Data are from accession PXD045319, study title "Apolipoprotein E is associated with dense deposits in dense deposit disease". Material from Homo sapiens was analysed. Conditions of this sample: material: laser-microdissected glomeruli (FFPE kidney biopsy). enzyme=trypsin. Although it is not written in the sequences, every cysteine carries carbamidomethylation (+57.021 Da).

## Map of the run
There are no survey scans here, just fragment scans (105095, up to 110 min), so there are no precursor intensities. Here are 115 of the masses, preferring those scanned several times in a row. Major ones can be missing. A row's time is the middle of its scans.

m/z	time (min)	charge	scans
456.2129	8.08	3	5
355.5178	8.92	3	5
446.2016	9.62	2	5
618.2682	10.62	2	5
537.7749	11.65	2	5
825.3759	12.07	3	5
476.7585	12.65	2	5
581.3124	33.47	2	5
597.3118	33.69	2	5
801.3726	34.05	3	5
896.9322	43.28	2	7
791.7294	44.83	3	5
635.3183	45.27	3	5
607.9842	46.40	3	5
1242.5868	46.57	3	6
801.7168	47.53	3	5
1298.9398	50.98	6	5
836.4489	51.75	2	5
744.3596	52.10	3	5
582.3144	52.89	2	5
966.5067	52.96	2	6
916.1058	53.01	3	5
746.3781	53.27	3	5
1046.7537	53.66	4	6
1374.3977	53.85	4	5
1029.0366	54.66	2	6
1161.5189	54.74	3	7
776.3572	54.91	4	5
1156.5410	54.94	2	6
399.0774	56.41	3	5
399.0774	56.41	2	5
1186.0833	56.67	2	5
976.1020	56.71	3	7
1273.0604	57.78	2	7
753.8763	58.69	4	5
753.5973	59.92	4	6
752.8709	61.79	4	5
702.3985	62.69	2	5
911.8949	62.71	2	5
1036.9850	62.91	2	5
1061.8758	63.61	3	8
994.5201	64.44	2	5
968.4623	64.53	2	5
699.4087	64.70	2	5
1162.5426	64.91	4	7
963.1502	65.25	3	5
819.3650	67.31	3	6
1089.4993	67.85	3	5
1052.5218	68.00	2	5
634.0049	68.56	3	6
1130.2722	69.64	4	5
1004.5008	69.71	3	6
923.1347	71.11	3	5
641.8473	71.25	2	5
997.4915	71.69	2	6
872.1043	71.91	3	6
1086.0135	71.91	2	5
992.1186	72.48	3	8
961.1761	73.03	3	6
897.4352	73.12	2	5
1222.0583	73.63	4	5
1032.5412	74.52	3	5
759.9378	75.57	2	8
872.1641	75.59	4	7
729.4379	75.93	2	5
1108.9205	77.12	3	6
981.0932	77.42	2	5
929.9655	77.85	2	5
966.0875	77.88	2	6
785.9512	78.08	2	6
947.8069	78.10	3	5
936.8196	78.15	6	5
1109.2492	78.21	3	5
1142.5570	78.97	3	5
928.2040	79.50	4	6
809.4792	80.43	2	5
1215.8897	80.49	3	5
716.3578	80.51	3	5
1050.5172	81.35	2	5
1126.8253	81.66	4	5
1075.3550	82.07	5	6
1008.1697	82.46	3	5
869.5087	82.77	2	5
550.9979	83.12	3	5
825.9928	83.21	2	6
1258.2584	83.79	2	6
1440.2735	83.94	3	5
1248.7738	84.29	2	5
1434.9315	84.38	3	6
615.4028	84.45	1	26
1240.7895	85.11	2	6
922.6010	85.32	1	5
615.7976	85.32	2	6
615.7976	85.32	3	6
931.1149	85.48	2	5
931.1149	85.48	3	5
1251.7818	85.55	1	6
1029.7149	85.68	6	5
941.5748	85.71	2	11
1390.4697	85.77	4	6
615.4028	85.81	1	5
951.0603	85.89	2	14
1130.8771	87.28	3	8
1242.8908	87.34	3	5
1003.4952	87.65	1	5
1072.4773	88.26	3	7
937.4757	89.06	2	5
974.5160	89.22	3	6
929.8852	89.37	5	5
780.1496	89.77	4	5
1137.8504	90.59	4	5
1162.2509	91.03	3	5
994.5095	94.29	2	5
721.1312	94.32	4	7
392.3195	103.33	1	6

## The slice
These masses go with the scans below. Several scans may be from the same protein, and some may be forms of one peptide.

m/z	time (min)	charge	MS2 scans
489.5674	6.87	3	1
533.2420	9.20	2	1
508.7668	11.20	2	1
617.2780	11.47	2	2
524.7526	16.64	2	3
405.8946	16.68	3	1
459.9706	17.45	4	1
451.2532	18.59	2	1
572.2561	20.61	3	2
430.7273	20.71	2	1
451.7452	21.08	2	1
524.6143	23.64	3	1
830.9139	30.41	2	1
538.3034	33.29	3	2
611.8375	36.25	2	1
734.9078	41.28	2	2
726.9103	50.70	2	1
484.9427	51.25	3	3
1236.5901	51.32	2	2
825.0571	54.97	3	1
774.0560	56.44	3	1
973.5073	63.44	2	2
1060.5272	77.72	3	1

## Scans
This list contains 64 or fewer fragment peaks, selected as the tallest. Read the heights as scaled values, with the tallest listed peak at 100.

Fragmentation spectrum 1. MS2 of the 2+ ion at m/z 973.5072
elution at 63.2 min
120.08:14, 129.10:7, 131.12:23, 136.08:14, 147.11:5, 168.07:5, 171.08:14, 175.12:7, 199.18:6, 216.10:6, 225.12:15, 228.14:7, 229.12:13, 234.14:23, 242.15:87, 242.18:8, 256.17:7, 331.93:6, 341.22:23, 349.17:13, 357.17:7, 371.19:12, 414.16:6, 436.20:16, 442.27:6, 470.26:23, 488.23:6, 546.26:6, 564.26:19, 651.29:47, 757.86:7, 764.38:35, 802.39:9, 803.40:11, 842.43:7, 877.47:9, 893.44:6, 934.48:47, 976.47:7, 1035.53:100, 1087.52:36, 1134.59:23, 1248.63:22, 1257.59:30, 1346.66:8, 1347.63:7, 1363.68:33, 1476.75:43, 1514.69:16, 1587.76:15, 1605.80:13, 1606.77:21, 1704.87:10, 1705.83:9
Ion assignments: y1-18 = 129.10, y1 = 147.11, int SQ = 216.10, b2-17 = 225.12, int QV = 228.14, int VE = 229.12, y2 = 234.14, b2 = 242.15, b3 = 341.22, y3 = 349.17, int QVE = 357.17, y4 = 436.20, a4 = 442.27, b4 = 470.26, y5-18 = 546.26, y5 = 564.26, y6 = 651.29, y7 = 764.38, y15(2+) = 803.40, y8 = 877.47, y9 = 934.48, y10 = 1035.53, y11 = 1134.59, y12 = 1248.63, y13-17 = 1346.66, y13 = 1363.68, y14 = 1476.75, y15 = 1605.80, y16 = 1704.87
Best hit: LQVELDNVTGLLSQSDSK
Confidence: confident, 99%

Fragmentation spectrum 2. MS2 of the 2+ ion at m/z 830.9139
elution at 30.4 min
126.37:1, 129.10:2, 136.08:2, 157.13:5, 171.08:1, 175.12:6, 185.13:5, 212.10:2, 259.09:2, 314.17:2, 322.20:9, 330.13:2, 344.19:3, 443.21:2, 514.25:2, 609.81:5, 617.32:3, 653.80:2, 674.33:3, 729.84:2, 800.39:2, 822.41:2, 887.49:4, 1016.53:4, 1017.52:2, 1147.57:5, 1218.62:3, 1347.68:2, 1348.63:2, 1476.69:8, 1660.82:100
Ion assignments: a2 = 157.13, y1 = 175.12, b2 = 185.13, b3 = 314.17, int EEA = 330.13, b4 = 443.21, b5 = 514.25, y10(2+) = 609.81, y5 = 617.32, y11(2+) = 674.33, y12-18(2+) = 729.84, prec-17(2+) = 822.41, y7 = 887.49, y8 = 1016.53, y9 = 1147.57, y10 = 1218.62, y12 = 1476.69, prec = 1660.82
Best hit: ALEEAMEQK(me)AELER
Confidence: fairly confident, 85%
Also possible: none of these - doubtful, 15%

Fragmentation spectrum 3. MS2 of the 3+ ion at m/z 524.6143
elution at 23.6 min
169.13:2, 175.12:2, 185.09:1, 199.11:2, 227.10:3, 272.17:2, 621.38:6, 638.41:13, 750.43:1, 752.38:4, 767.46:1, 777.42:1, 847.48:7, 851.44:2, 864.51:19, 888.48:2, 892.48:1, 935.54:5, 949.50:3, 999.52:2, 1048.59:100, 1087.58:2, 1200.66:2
Ion assignments: y7 = 888.48, y8-17 = 999.52, y9 = 1087.58, y10 = 1200.66
Best hit: EEILAQAKENEK(ac)K
Confidence: doubtful, 20%
Also possible: EEILAQAK(ac)ENEKK - doubtful, 15%; none of these - leaning, 65%
Localization is not certain.

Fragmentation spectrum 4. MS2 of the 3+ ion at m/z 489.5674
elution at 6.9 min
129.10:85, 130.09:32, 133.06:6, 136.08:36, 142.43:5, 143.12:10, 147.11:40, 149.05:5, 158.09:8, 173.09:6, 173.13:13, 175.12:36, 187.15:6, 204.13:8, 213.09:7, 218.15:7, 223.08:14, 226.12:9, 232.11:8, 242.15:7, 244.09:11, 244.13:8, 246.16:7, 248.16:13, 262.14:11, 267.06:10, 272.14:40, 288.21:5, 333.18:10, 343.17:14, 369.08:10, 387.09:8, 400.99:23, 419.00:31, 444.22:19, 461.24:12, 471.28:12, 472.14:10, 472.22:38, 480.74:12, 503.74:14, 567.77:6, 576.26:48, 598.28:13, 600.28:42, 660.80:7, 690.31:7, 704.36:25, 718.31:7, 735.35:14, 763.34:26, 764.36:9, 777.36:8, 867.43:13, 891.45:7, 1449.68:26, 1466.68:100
Ion assignments: y1-18 = 129.10, y1-17 = 130.09, imm(Y) = 136.08, y1 = 147.11, int DQ = 244.09, y2-18 = 244.13, y2 = 262.14, b2 = 272.14, y3 = 333.18, b3 = 343.17, y4-17 = 444.22, y4 = 461.24, b4 = 472.22, b8(2+) = 503.74, b9(2+) = 567.77, y5 = 576.26, y10(2+) = 598.28, b5 = 600.28, b11(2+) = 660.80, y6 = 704.36, a6 = 735.35, b6 = 763.34, y7 = 867.43, b7 = 891.45
Best hit: RN(deam)AEQYKDQADK
Confidence: fairly confident, 90%

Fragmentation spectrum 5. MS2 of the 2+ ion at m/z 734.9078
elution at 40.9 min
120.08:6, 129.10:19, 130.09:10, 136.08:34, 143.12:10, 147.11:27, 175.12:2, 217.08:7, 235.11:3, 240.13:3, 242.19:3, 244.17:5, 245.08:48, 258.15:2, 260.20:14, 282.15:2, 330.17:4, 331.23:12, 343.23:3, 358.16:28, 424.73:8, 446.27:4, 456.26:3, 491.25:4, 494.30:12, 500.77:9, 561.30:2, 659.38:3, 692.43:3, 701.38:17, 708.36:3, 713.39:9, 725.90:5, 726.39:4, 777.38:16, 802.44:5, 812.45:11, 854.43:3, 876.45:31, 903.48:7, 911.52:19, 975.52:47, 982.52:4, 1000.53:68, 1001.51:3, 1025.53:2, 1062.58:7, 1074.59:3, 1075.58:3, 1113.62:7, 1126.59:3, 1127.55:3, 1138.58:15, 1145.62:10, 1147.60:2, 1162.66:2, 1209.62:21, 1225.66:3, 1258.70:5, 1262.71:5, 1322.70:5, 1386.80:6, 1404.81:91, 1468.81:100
Ion assignments: y1-18 = 129.10, y1-17 = 130.09, imm(Y) = 136.08, y1 = 147.11, y2-18 = 242.19, b2 = 244.17, y2 = 260.20, y3 = 331.23, b3 = 343.23, y4 = 494.30, y6 = 692.43, b7-64 = 713.39, prec-18(2+) = 725.90, prec-17(2+) = 726.39, b7 = 777.38, b8-64 = 812.45, b8 = 876.45, b9-64 = 911.52, b9 = 975.52, y9 = 1025.53, y10-64 = 1062.58, y10 = 1126.59, b10 = 1138.58, b11-64 = 1145.62, b11 = 1209.62, y11 = 1225.66, b12-64 = 1258.70, b12 = 1322.70, prec = 1468.81
Best hit: K(me)TVTAM(ox)DVVYALK
Confidence: fairly confident, 90%

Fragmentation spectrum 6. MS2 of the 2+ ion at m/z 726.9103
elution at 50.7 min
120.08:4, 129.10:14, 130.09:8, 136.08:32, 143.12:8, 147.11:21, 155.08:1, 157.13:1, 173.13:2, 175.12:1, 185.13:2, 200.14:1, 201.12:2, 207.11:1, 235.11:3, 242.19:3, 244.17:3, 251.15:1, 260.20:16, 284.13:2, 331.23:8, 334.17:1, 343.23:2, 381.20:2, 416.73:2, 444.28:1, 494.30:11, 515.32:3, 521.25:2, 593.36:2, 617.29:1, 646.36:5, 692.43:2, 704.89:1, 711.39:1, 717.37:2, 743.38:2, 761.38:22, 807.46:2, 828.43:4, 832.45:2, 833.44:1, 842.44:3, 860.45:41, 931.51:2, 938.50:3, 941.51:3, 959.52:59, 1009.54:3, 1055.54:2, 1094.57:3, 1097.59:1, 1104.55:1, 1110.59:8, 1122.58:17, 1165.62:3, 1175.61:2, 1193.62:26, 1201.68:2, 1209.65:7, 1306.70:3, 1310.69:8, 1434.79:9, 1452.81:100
Relative to scan 5, the neutral mass is about 15.99 Da lighter. Shared peaks include that scan's b2, b3, y1, y2, y3, y4 and y6. Shifted by that mass: scan 5's b7 to 761.38, b8 to 860.45, b9 to 959.52, b10 to 1122.58, b11 to 1193.62.
Ion assignments: y1-18 = 129.10, y1-17 = 130.09, imm(Y) = 136.08, y1 = 147.11, int AL-28 = 157.13, int TV-28 = 173.13, int AL = 185.13, int TV = 201.12, int YA-28 = 207.11, int YA = 235.11, y2-18 = 242.19, b2 = 244.17, y2 = 260.20, y3 = 331.23, b3 = 343.23, b7(2+) = 381.20, b4 = 444.28, y4 = 494.30, b5 = 515.32, y5 = 593.36, b6 = 646.36, y6 = 692.43, b7-18 = 743.38, b7 = 761.38, y7 = 807.46, a8 = 832.45, b8-18 = 842.44, b8 = 860.45, y8 = 938.50, b9-18 = 941.51, b9 = 959.52, y9 = 1009.54, y10 = 1110.59, b10 = 1122.58, b11-18 = 1175.61, b11 = 1193.62, y11 = 1209.65, b12 = 1306.70, y12 = 1310.69, prec = 1452.81
Best hit: K(me)TVTAMDVVYALK
Confidence: fairly confident, 90%

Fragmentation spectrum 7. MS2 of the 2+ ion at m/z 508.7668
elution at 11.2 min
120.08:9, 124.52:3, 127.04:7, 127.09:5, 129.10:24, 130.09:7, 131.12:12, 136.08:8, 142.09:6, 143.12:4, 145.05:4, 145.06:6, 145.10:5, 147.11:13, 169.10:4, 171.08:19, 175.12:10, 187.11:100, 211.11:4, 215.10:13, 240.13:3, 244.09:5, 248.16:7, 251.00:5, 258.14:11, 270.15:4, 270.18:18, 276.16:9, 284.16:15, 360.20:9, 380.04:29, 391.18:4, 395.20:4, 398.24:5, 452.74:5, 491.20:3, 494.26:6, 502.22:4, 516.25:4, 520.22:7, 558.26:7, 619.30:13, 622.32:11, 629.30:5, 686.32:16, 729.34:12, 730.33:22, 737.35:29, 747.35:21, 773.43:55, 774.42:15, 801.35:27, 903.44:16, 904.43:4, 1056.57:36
Ion assignments: y1-18 = 129.10, y1-17 = 130.09, y1 = 147.11, y2-18 = 258.14, b2 = 270.18, y2 = 276.16, y3 = 391.18, b3 = 398.24, y4-18 = 502.22, y4 = 520.22, y5 = 619.30, y6-18 = 729.34, y6-17 = 730.33, y6 = 747.35, y7 = 903.44
Best hit: LK(fo)QVEDEK
Confidence: fairly confident, 90%

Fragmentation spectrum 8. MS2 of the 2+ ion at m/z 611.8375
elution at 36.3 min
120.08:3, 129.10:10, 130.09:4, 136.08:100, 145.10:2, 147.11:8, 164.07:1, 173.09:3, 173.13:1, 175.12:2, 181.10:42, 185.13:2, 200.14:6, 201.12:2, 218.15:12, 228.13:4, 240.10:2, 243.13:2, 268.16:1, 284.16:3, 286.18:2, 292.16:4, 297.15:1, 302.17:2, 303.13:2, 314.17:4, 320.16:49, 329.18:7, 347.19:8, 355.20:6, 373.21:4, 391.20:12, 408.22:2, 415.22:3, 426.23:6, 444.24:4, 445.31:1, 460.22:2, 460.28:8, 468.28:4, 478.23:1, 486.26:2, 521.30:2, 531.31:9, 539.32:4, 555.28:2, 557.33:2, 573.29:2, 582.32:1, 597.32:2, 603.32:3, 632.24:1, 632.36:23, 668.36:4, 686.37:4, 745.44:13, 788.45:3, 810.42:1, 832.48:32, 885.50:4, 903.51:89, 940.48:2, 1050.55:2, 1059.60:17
Ion assignments: y1-18 = 129.10, y1-17 = 130.09, imm(Y) = 136.08, int TA-28 = 145.10, y1 = 147.11, int TA = 173.09, int AL = 185.13, y2-18 = 200.14, y2-17 = 201.12, y2 = 218.15, int K(fo)A = 228.13, int LE = 243.13, int ITA-18 = 268.16, int ITA = 286.18, a2 = 292.16, int SIT = 302.17, b2-17 = 303.13, int ALE = 314.17, b2 = 320.16, y3-18 = 329.18, y3 = 347.19, int ASIT = 373.21, b3 = 391.20, y8-17(2+) = 408.22, int TALE = 415.22, b4-18 = 460.22, b4 = 478.23, y10-18(2+) = 521.30, y5 = 531.31, prec-17(2+) = 603.32, y6 = 632.36, y7 = 745.44, y8 = 832.48, y9-18 = 885.50, y9 = 903.51, y10 = 1059.60
Best hit: YK(fo)ASITALEAK
Confidence: fairly confident, 90%

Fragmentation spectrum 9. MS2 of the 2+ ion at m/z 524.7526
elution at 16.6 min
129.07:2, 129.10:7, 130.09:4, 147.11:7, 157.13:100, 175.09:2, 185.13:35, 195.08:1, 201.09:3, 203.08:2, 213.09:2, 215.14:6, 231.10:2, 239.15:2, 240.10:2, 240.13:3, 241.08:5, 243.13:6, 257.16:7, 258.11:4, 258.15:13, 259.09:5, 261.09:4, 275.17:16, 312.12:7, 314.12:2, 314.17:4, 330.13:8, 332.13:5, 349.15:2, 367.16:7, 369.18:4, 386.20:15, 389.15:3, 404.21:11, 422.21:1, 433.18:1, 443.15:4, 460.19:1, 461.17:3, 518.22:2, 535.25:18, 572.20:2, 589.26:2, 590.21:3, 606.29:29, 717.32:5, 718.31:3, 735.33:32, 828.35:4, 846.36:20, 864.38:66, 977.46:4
Against scan 2, the neutral mass is about 612.32 Da lighter. Shared peaks include scan 2's b2 and b3. Moved by the same mass: scan 2's y7 to 275.17 (y2 here), y8 to 404.21 (y3 here), y9 to 535.25 (y4 here), y10 to 606.29 (y5 here), y12 to 864.38 (y7 here).
Ion assignments: y1-18 = 129.10, y1-17 = 130.09, y1 = 147.11, a2 = 157.13, int AM-28 = 175.09, b2 = 185.13, int EA = 201.09, int AM = 203.08, int LE-28 = 215.14, int EE-28 = 231.10, int EQ-18 = 240.10, int EE-18 = 241.08, int LE = 243.13, y2-18 = 257.16, int EQ = 258.11, y2-17 = 258.15, int EE = 259.09, int ME = 261.09, y2 = 275.17, int EEA-18 = 312.12, int EAM-18 = 314.12, b3 = 314.17, int EEA = 330.13, int EAM = 332.13, y3-18 = 386.20, int MEQ = 389.15, y3 = 404.21, int AMEQ = 460.19, y4-17 = 518.22, y4 = 535.25, y5 = 606.29, y6-18 = 717.32, y6-17 = 718.31, y6 = 735.33, y7-18 = 846.36, y7 = 864.38, y8 = 977.46
Best hit: ALEEAMEQK
Confidence: confident, 99%

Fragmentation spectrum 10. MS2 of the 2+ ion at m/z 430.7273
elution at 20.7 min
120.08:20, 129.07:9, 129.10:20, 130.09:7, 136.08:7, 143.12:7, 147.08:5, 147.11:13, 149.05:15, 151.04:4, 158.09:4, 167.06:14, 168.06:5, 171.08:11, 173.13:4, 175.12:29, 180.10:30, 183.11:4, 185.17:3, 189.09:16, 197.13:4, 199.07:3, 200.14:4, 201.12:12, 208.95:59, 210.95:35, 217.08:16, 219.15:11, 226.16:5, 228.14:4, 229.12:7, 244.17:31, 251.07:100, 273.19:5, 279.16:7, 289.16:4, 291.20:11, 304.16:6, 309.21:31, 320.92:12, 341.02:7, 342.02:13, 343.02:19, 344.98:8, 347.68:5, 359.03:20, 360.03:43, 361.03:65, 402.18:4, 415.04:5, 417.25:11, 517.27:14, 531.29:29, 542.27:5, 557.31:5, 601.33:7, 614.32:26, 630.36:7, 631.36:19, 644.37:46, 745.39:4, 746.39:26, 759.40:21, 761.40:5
Ion assignments: y1-17 = 158.09, y1 = 175.12, a2 = 189.09, b2-18 = 199.07, b2 = 217.08, y2 = 304.16, y3 = 417.25, y4 = 531.29, y5 = 644.37, y6 = 759.40
Best hit: TDLNLER
Confidence: confident, 99%

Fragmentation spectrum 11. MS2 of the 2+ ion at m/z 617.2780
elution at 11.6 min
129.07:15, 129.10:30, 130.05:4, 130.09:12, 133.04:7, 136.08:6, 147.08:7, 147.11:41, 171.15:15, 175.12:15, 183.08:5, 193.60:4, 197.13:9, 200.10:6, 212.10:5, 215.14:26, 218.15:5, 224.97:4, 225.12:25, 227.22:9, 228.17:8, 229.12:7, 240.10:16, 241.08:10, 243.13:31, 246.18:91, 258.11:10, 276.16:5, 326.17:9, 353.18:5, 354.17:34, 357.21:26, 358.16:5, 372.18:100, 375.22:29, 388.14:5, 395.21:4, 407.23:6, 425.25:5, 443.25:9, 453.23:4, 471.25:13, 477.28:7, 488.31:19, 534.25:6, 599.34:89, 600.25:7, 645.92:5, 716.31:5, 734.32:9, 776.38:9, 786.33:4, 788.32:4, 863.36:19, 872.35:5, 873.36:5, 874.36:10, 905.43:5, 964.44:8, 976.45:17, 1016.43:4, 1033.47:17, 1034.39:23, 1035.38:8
Ion assignments: y1-18 = 129.10, y1-17 = 130.09, y1 = 147.11, y2 = 218.15, b2-18 = 240.10, b2-17 = 241.08, b2 = 258.11, b3-18 = 353.18, b3-17 = 354.17, y6-18 = 716.31, y6 = 734.32, y7 = 863.36, y8 = 976.45, b8 = 1016.43
Best hit: EQLEEEEEAK
Confidence: confident, 99%

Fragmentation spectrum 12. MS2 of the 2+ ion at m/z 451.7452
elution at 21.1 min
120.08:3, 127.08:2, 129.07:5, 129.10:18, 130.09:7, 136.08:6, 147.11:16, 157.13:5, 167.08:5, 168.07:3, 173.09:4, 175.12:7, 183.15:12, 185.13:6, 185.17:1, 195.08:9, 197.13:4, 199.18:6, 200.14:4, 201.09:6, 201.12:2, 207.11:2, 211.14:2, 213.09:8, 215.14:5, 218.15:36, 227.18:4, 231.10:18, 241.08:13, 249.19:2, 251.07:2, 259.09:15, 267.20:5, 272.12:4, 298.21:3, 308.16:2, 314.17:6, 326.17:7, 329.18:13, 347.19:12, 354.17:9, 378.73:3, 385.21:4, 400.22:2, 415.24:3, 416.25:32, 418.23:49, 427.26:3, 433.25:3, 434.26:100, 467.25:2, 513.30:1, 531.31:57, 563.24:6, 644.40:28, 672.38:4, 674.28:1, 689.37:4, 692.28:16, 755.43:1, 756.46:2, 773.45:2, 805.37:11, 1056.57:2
Ion assignments: y1-18 = 129.10, y1-17 = 130.09, y1 = 147.11, int LA-28 = 157.13, int AQ(deam)-28 = 173.09, int LA = 185.13, int IL-28 = 199.18, y2-18 = 200.14, int AQ(deam) = 201.09, y2-17 = 201.12, y2 = 218.15, int IL = 227.18, a2 = 231.10, b2-18 = 241.08, b2 = 259.09, int AQ(deam)A = 272.12, int ILA = 298.21, int LAQ(deam) = 314.17, y3-18 = 329.18, y3 = 347.19, b3-18 = 354.17, y4-18 = 400.22, y4 = 418.23, int EILA = 427.26, b4-18 = 467.25, y5 = 531.31, y6 = 644.40, y7-18 = 755.43, y7 = 773.45
Best hit: EEILAQ(deam)AK
Confidence: confident, 99%

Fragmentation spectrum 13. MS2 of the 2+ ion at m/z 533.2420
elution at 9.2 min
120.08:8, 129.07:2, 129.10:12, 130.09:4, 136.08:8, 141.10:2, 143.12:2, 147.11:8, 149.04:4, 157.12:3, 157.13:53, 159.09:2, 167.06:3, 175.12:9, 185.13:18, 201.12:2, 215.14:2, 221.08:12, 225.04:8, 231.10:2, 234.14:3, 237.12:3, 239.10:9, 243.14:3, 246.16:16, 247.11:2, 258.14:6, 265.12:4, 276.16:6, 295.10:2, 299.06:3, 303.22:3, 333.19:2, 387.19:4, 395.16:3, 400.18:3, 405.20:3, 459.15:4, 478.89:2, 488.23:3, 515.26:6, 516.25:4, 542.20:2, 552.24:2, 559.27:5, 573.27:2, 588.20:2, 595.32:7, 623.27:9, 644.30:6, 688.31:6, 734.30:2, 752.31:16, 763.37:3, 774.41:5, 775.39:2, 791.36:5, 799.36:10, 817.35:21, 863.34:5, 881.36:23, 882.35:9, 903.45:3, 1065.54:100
Compared with scan 9, the neutral mass is about 16.98 Da heavier. The peaks in common include that scan's b2 and y1. Moved by the same mass: that scan's y4 to 552.24, y5 to 623.27, y6 to 752.31, y7 to 881.36.
Ion assignments: y1-18 = 129.10, y1-17 = 130.09, y1 = 147.11, a2 = 157.13, b2 = 185.13, y2-18 = 258.14, y2 = 276.16, y3-18 = 387.19, y3 = 405.20, y4 = 552.24, y5-64 = 559.27, y5 = 623.27, y6-18 = 734.30, y6 = 752.31, y7-64 = 817.35, y7-18 = 863.34, y7 = 881.36
Best hit: ALEEAM(ox)EQ(deam)K
Confidence: confident, 99%

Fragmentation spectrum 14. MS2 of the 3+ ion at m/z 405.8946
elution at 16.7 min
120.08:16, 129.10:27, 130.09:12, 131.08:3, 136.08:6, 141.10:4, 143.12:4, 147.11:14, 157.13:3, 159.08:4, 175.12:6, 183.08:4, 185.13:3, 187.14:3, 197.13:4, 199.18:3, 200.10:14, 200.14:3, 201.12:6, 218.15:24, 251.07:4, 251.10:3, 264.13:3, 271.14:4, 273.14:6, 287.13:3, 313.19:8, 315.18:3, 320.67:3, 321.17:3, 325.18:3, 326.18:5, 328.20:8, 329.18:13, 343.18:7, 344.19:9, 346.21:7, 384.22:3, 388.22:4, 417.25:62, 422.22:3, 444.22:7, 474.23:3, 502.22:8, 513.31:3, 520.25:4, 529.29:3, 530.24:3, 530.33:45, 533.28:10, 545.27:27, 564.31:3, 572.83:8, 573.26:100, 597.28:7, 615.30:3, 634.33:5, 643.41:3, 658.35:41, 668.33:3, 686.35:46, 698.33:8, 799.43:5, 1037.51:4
Ion assignments: y1-18 = 129.10, y1-17 = 130.09, a2 = 131.08, y1 = 147.11, int LA-28 = 157.13, b2 = 159.08, int LA = 185.13, int AQ = 200.10, y2-18 = 200.14, y2-17 = 201.12, y2 = 218.15, int AQA = 271.14, b5(2+) = 287.13, int LAQ = 313.19, b3 = 315.18, y3-18 = 328.20, y3-17 = 329.18, y3 = 346.21, int LAQA = 384.22, y4 = 417.25, b4 = 444.22, int SREE = 502.22, y5-17 = 513.31, y5 = 530.33, a5 = 545.27, y10-17(2+) = 564.31, y10(2+) = 572.83, b5 = 573.26, y6 = 643.41, a6 = 658.35, b6-18 = 668.33, b6 = 686.35, b7 = 799.43
Best hit: ASREEILAQAK
Confidence: confident, 99%

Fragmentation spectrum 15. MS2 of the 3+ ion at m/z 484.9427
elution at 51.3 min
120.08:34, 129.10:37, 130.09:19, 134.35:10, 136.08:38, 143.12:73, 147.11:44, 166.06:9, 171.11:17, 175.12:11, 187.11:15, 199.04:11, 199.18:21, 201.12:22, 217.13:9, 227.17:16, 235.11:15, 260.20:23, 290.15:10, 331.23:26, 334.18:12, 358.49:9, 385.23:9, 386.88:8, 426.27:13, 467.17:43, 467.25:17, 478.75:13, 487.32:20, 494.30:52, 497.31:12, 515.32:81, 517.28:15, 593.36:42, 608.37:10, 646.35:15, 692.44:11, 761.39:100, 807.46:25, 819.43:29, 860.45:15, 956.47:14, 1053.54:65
Same neutral mass as scan 6, at another charge. Recurring here: that scan's b7, b8, y1, y2, y3, y4, y5 and y7.
Ion assignments: y1-18 = 129.10, y1-17 = 130.09, imm(Y) = 136.08, y1 = 147.11, int TV = 201.12, y2 = 260.20, y3 = 331.23, int VYA = 334.18, b4-18 = 426.27, a5 = 487.32, y4 = 494.30, b5-18 = 497.31, b5 = 515.32, y5 = 593.36, b6 = 646.35, b7 = 761.39, y7 = 807.46, b8 = 860.45
Best hit: K(me)TVTAMDVVYALK
Confidence: fairly confident, 90%

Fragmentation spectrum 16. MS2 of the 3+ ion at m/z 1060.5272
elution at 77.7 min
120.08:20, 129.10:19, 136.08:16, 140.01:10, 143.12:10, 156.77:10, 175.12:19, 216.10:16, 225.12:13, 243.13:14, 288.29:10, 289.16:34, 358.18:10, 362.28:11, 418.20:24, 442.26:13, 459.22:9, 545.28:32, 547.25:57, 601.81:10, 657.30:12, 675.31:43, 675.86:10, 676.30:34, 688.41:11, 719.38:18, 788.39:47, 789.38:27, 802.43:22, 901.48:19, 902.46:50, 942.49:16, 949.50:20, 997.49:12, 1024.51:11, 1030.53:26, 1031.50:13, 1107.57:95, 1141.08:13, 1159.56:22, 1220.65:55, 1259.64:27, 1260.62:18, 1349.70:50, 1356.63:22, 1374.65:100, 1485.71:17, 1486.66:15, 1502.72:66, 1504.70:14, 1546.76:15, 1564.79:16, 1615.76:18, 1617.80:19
Ion assignments: imm(F) = 120.08, imm(K(ac)) = 143.12, y1 = 175.12, int SQ = 216.10, int LE-18 = 225.12, int LE = 243.13, y2 = 289.16, y3 = 418.20, b10-18(2+) = 545.28, y4 = 547.25, y5-18 = 657.30, y5 = 675.31, y6 = 788.39, b7 = 802.43, y7 = 901.48, b8 = 949.50, y8 = 1030.53, b10 = 1107.57, b11 = 1220.65, y10 = 1259.64, b12 = 1349.70, y11-18 = 1356.63, y11 = 1374.65, y12-17 = 1485.71, y12 = 1502.72, y26(2+) = 1546.76, b14 = 1564.79, y13 = 1615.76
Best hit: SSKLTK(ac)DFSALESQLQDTQELLQEENR
Confidence: leaning, 70%
Also possible: SSK(ac)LTKDFSALESQLQDTQELLQEENR - doubtful, 15%
Localization is not certain.

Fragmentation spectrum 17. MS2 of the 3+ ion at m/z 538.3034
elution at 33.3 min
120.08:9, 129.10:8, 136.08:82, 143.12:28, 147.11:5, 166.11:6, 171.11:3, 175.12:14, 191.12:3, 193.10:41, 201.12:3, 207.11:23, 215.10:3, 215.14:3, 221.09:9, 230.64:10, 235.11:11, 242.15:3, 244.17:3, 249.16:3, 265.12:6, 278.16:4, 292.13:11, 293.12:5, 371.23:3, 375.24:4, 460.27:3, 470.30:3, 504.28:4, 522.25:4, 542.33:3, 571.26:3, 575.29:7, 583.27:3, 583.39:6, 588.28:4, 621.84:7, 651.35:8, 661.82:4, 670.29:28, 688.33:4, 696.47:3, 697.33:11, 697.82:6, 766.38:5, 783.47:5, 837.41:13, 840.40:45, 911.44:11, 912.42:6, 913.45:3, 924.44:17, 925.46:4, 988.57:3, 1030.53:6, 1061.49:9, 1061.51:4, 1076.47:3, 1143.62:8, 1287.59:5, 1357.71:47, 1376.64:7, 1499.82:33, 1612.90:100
Ion assignments: y2(2+) = 166.11, y1 = 175.12, y3(2+) = 230.64, b3 = 371.23, y3 = 460.27, b4 = 470.30, y4 = 575.29, b5 = 583.39, y10(2+) = 621.84, b6 = 696.47, y8 = 1030.53, y9 = 1143.62, y11 = 1357.71, y12 = 1499.82, prec = 1612.90
Best hit: LK(me)DVLLQVDDERR
Confidence: fairly confident, 85%
Also possible: none of these - doubtful, 15%

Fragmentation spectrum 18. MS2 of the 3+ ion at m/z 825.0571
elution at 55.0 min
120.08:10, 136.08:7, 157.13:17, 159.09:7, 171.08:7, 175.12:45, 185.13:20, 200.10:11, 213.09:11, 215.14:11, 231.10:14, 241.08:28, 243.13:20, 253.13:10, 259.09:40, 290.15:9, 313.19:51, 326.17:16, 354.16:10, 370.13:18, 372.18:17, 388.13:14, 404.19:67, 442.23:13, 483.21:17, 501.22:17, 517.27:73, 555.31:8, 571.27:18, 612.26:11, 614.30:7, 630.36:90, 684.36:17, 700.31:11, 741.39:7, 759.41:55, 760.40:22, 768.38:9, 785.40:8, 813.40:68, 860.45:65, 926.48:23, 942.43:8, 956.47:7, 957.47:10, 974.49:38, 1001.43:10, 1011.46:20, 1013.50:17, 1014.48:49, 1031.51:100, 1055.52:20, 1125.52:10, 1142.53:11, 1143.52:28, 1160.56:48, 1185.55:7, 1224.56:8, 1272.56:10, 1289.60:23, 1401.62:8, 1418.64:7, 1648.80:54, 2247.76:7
Ion assignments: a2 = 157.13, y1 = 175.12, b2 = 185.13, int AQ = 200.10, int TE-18 = 213.09, int LE-28 = 215.14, int TE = 231.10, int EE-18 = 241.08, int LE = 243.13, int EE = 259.09, y2 = 290.15, b3 = 313.19, int LEE-18 = 354.16, int EEE-18 = 370.13, int LEE = 372.18, int EEE = 388.13, y3 = 404.19, int AQLE = 442.23, int LEEE = 501.22, y4 = 517.27, b5 = 555.31, b6 = 684.36, y6-18 = 741.39, y6 = 759.41, a7 = 785.40, b7 = 813.40, y7 = 860.45, b8 = 926.48, y8-17 = 957.47, y8 = 974.49, y9-18 = 1013.50, y9-17 = 1014.48, y9 = 1031.51, b9 = 1055.52, y10-18 = 1142.53, y10-17 = 1143.52, y10 = 1160.56, y11-17 = 1272.56, y11 = 1289.60, y12-17 = 1401.62, y12 = 1418.64
Best hit: IAQLEEELEEEQ(deam)GNTELINDR
Confidence: fairly confident, 90%

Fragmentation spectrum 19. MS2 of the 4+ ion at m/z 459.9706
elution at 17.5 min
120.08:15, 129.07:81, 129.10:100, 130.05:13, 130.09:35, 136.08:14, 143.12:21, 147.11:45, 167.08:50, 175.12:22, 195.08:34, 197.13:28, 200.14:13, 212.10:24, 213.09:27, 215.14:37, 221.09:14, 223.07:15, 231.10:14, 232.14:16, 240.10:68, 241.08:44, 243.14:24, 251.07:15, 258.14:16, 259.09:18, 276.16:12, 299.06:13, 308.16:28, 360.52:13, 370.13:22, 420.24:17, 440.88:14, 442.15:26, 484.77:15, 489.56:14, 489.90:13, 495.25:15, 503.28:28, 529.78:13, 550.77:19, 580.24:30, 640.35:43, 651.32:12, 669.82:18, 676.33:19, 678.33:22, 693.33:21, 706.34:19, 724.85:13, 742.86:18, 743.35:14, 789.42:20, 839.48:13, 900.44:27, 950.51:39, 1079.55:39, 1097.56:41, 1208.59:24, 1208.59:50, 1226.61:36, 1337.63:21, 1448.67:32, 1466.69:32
Ion assignments: no ion series assigned
Best hit: no confident match

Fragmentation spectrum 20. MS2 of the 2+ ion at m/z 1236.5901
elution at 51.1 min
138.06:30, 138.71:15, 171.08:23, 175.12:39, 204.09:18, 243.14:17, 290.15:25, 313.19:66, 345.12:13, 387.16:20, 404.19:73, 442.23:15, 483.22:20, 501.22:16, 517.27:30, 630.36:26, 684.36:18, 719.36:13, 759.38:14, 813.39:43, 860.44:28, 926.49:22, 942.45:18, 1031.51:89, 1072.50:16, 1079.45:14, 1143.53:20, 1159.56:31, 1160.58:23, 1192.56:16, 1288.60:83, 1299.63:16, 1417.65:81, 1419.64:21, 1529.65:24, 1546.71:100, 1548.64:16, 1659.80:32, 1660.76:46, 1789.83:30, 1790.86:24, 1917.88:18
Relative to scan 18, the neutral mass is about 0.98 Da lighter. Recurring here: scan 18's b7, b8, y1, y2, y3, y4, y7 and y9. Moved by the same mass: that scan's y10 to 1159.56, y11 to 1288.60, y12 to 1417.65.
Ion assignments: y1 = 175.12, int LE = 243.14, y2 = 290.15, b3 = 313.19, y3-17 = 387.16, y3 = 404.19, int AQLE = 442.23, int LEEE = 501.22, y4 = 517.27, y5 = 630.36, b6 = 684.36, b7 = 813.39, y7 = 860.44, b8 = 926.49, y9 = 1031.51, y10 = 1159.56, y11 = 1288.60, y12 = 1417.65, y13-17 = 1529.65, y13 = 1546.71, y14 = 1659.80, y16 = 1917.88
Best hit: IAQLEEELEEEQGNTELINDR
Confidence: confident, 99%

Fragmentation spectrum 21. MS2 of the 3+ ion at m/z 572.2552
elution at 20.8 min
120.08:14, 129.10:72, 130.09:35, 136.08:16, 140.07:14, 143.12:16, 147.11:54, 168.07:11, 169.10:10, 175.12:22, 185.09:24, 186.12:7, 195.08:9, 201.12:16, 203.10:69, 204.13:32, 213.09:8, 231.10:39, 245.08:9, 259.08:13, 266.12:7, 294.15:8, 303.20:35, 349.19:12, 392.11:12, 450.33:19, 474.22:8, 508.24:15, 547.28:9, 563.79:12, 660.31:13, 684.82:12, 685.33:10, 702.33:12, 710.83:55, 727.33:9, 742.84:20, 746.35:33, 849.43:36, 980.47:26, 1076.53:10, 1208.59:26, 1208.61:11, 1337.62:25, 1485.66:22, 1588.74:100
Ion assignments: no ion series assigned
Best hit: unidentified

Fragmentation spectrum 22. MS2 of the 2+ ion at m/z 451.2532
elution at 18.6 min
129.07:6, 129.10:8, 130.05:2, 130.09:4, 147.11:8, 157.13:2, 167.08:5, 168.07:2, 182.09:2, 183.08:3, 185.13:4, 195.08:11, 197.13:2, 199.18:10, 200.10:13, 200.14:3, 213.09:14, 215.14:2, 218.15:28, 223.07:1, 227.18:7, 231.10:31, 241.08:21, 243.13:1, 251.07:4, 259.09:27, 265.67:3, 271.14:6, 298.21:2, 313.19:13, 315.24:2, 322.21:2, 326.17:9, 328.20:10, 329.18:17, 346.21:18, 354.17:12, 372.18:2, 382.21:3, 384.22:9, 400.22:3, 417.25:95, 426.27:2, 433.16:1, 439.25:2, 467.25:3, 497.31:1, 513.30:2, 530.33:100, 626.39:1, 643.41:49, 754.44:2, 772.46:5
Relative to scan 12, this peptide measures about 0.98 Da lighter. The peaks in common include scan 12's b2, y1 and y2. Moved by the same mass: that scan's y3 to 346.21, y4 to 417.25, y5 to 530.33, y6 to 643.41, y7 to 772.46.
Ion assignments: y1-18 = 129.10, y1-17 = 130.09, y1 = 147.11, int LA-28 = 157.13, int LA = 185.13, int IL-28 = 199.18, int AQ = 200.10, y2-18 = 200.14, int EI-28 = 215.14, y2 = 218.15, int IL = 227.18, a2 = 231.10, b2-18 = 241.08, int EI = 243.13, b2 = 259.09, y5(2+) = 265.67, int AQA = 271.14, int ILA = 298.21, int LAQ = 313.19, y6(2+) = 322.21, y3-18 = 328.20, y3-17 = 329.18, y3 = 346.21, b3-18 = 354.17, b3 = 372.18, int LAQA = 384.22, y4-17 = 400.22, y4 = 417.25, int ILAQ = 426.27, b4-18 = 467.25, y5-17 = 513.30, y5 = 530.33, y6-17 = 626.39, y6 = 643.41, y7 = 772.46
Best hit: EEILAQAK
Confidence: confident, 99%

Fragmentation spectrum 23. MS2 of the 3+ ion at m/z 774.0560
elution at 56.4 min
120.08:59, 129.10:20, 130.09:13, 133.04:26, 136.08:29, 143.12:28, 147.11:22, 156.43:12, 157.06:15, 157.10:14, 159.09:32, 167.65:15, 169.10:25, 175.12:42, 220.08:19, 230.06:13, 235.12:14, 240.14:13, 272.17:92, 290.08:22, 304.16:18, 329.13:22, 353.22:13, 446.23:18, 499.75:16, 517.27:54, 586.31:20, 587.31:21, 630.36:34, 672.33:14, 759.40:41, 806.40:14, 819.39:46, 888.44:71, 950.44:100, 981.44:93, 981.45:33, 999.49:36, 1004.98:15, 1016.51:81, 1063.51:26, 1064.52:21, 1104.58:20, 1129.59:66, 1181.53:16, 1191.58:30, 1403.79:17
Ion assignments: y1 = 175.12, y2 = 304.16, y4 = 446.23, y9-18(2+) = 499.75, y5 = 517.27, y6 = 630.36, b6-18 = 672.33, y7 = 759.40, b7 = 819.39, y8 = 888.44, b8 = 950.44, y9-17 = 999.49, y9 = 1016.51, b9 = 1063.51, b19-18(2+) = 1064.52, y10 = 1129.59, b10 = 1191.58
Best hit: LK(me)SM(ox)EAEMIQLQEELAAAER
Confidence: tentative, 55%
Also possible: LKSM(ox)E(me)AEMIQLQEELAAAER - doubtful, 15%; LKSM(ox)EAE(me)MIQLQEELAAAER - doubtful, 15%; none of these - doubtful, 15%
Localization is not certain.

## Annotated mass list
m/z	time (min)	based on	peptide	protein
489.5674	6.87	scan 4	RN(deam)AEQYKDQADK	MYH9
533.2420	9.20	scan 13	ALEEAM(ox)EQ(deam)K	MYH9
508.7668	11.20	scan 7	LK(fo)QVEDEK	MYH9
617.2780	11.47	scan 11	EQLEEEEEAK	MYH9
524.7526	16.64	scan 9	ALEEAMEQK	MYH9
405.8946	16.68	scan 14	ASREEILAQAK	MYH9
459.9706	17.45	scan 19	not assigned	-
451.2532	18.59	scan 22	EEILAQAK	MYH9
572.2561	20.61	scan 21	not assigned	-
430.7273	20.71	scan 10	TDLNLER	MYH9
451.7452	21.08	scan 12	EEILAQ(deam)AK	MYH9
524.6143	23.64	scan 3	EEILAQAKENEK(ac)K (only a guess)	MYH9, if the peptide is right
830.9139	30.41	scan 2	ALEEAMEQK(me)AELER	MYH9
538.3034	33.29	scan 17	LK(me)DVLLQVDDERR	MYH9
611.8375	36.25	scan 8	YK(fo)ASITALEAK	MYH9
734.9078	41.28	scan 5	K(me)TVTAM(ox)DVVYALK	H4C1
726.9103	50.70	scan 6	K(me)TVTAMDVVYALK	H4C1
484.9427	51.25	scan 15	K(me)TVTAMDVVYALK	H4C1
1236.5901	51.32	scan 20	IAQLEEELEEEQGNTELINDR	MYH9
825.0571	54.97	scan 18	IAQLEEELEEEQ(deam)GNTELINDR	MYH9
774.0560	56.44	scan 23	LK(me)SM(ox)EAEMIQLQEELAAAER (site uncertain)	MYH9
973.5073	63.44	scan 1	LQVELDNVTGLLSQSDSK	MYH9
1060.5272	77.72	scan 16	SSKLTK(ac)DFSALESQLQDTQELLQEENR (site uncertain)	MYH9

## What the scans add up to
- Scans 1, 2, 4, 7, 8, 9, 10, 11, 12, 13, 14, 16, 17, 18, 20, 22 and 23: 14 peptides of Myosin-9 (MYH9, P35579). These scans cover residues 1278-1322, 1331-1338, 1343-1352, 1484-1497, 1659-1669, 1675-1694, 1731-1751, 1764-1770, 1805-1815 and 1844-1867 of its 1960 residues. Scan 3 may belong here too.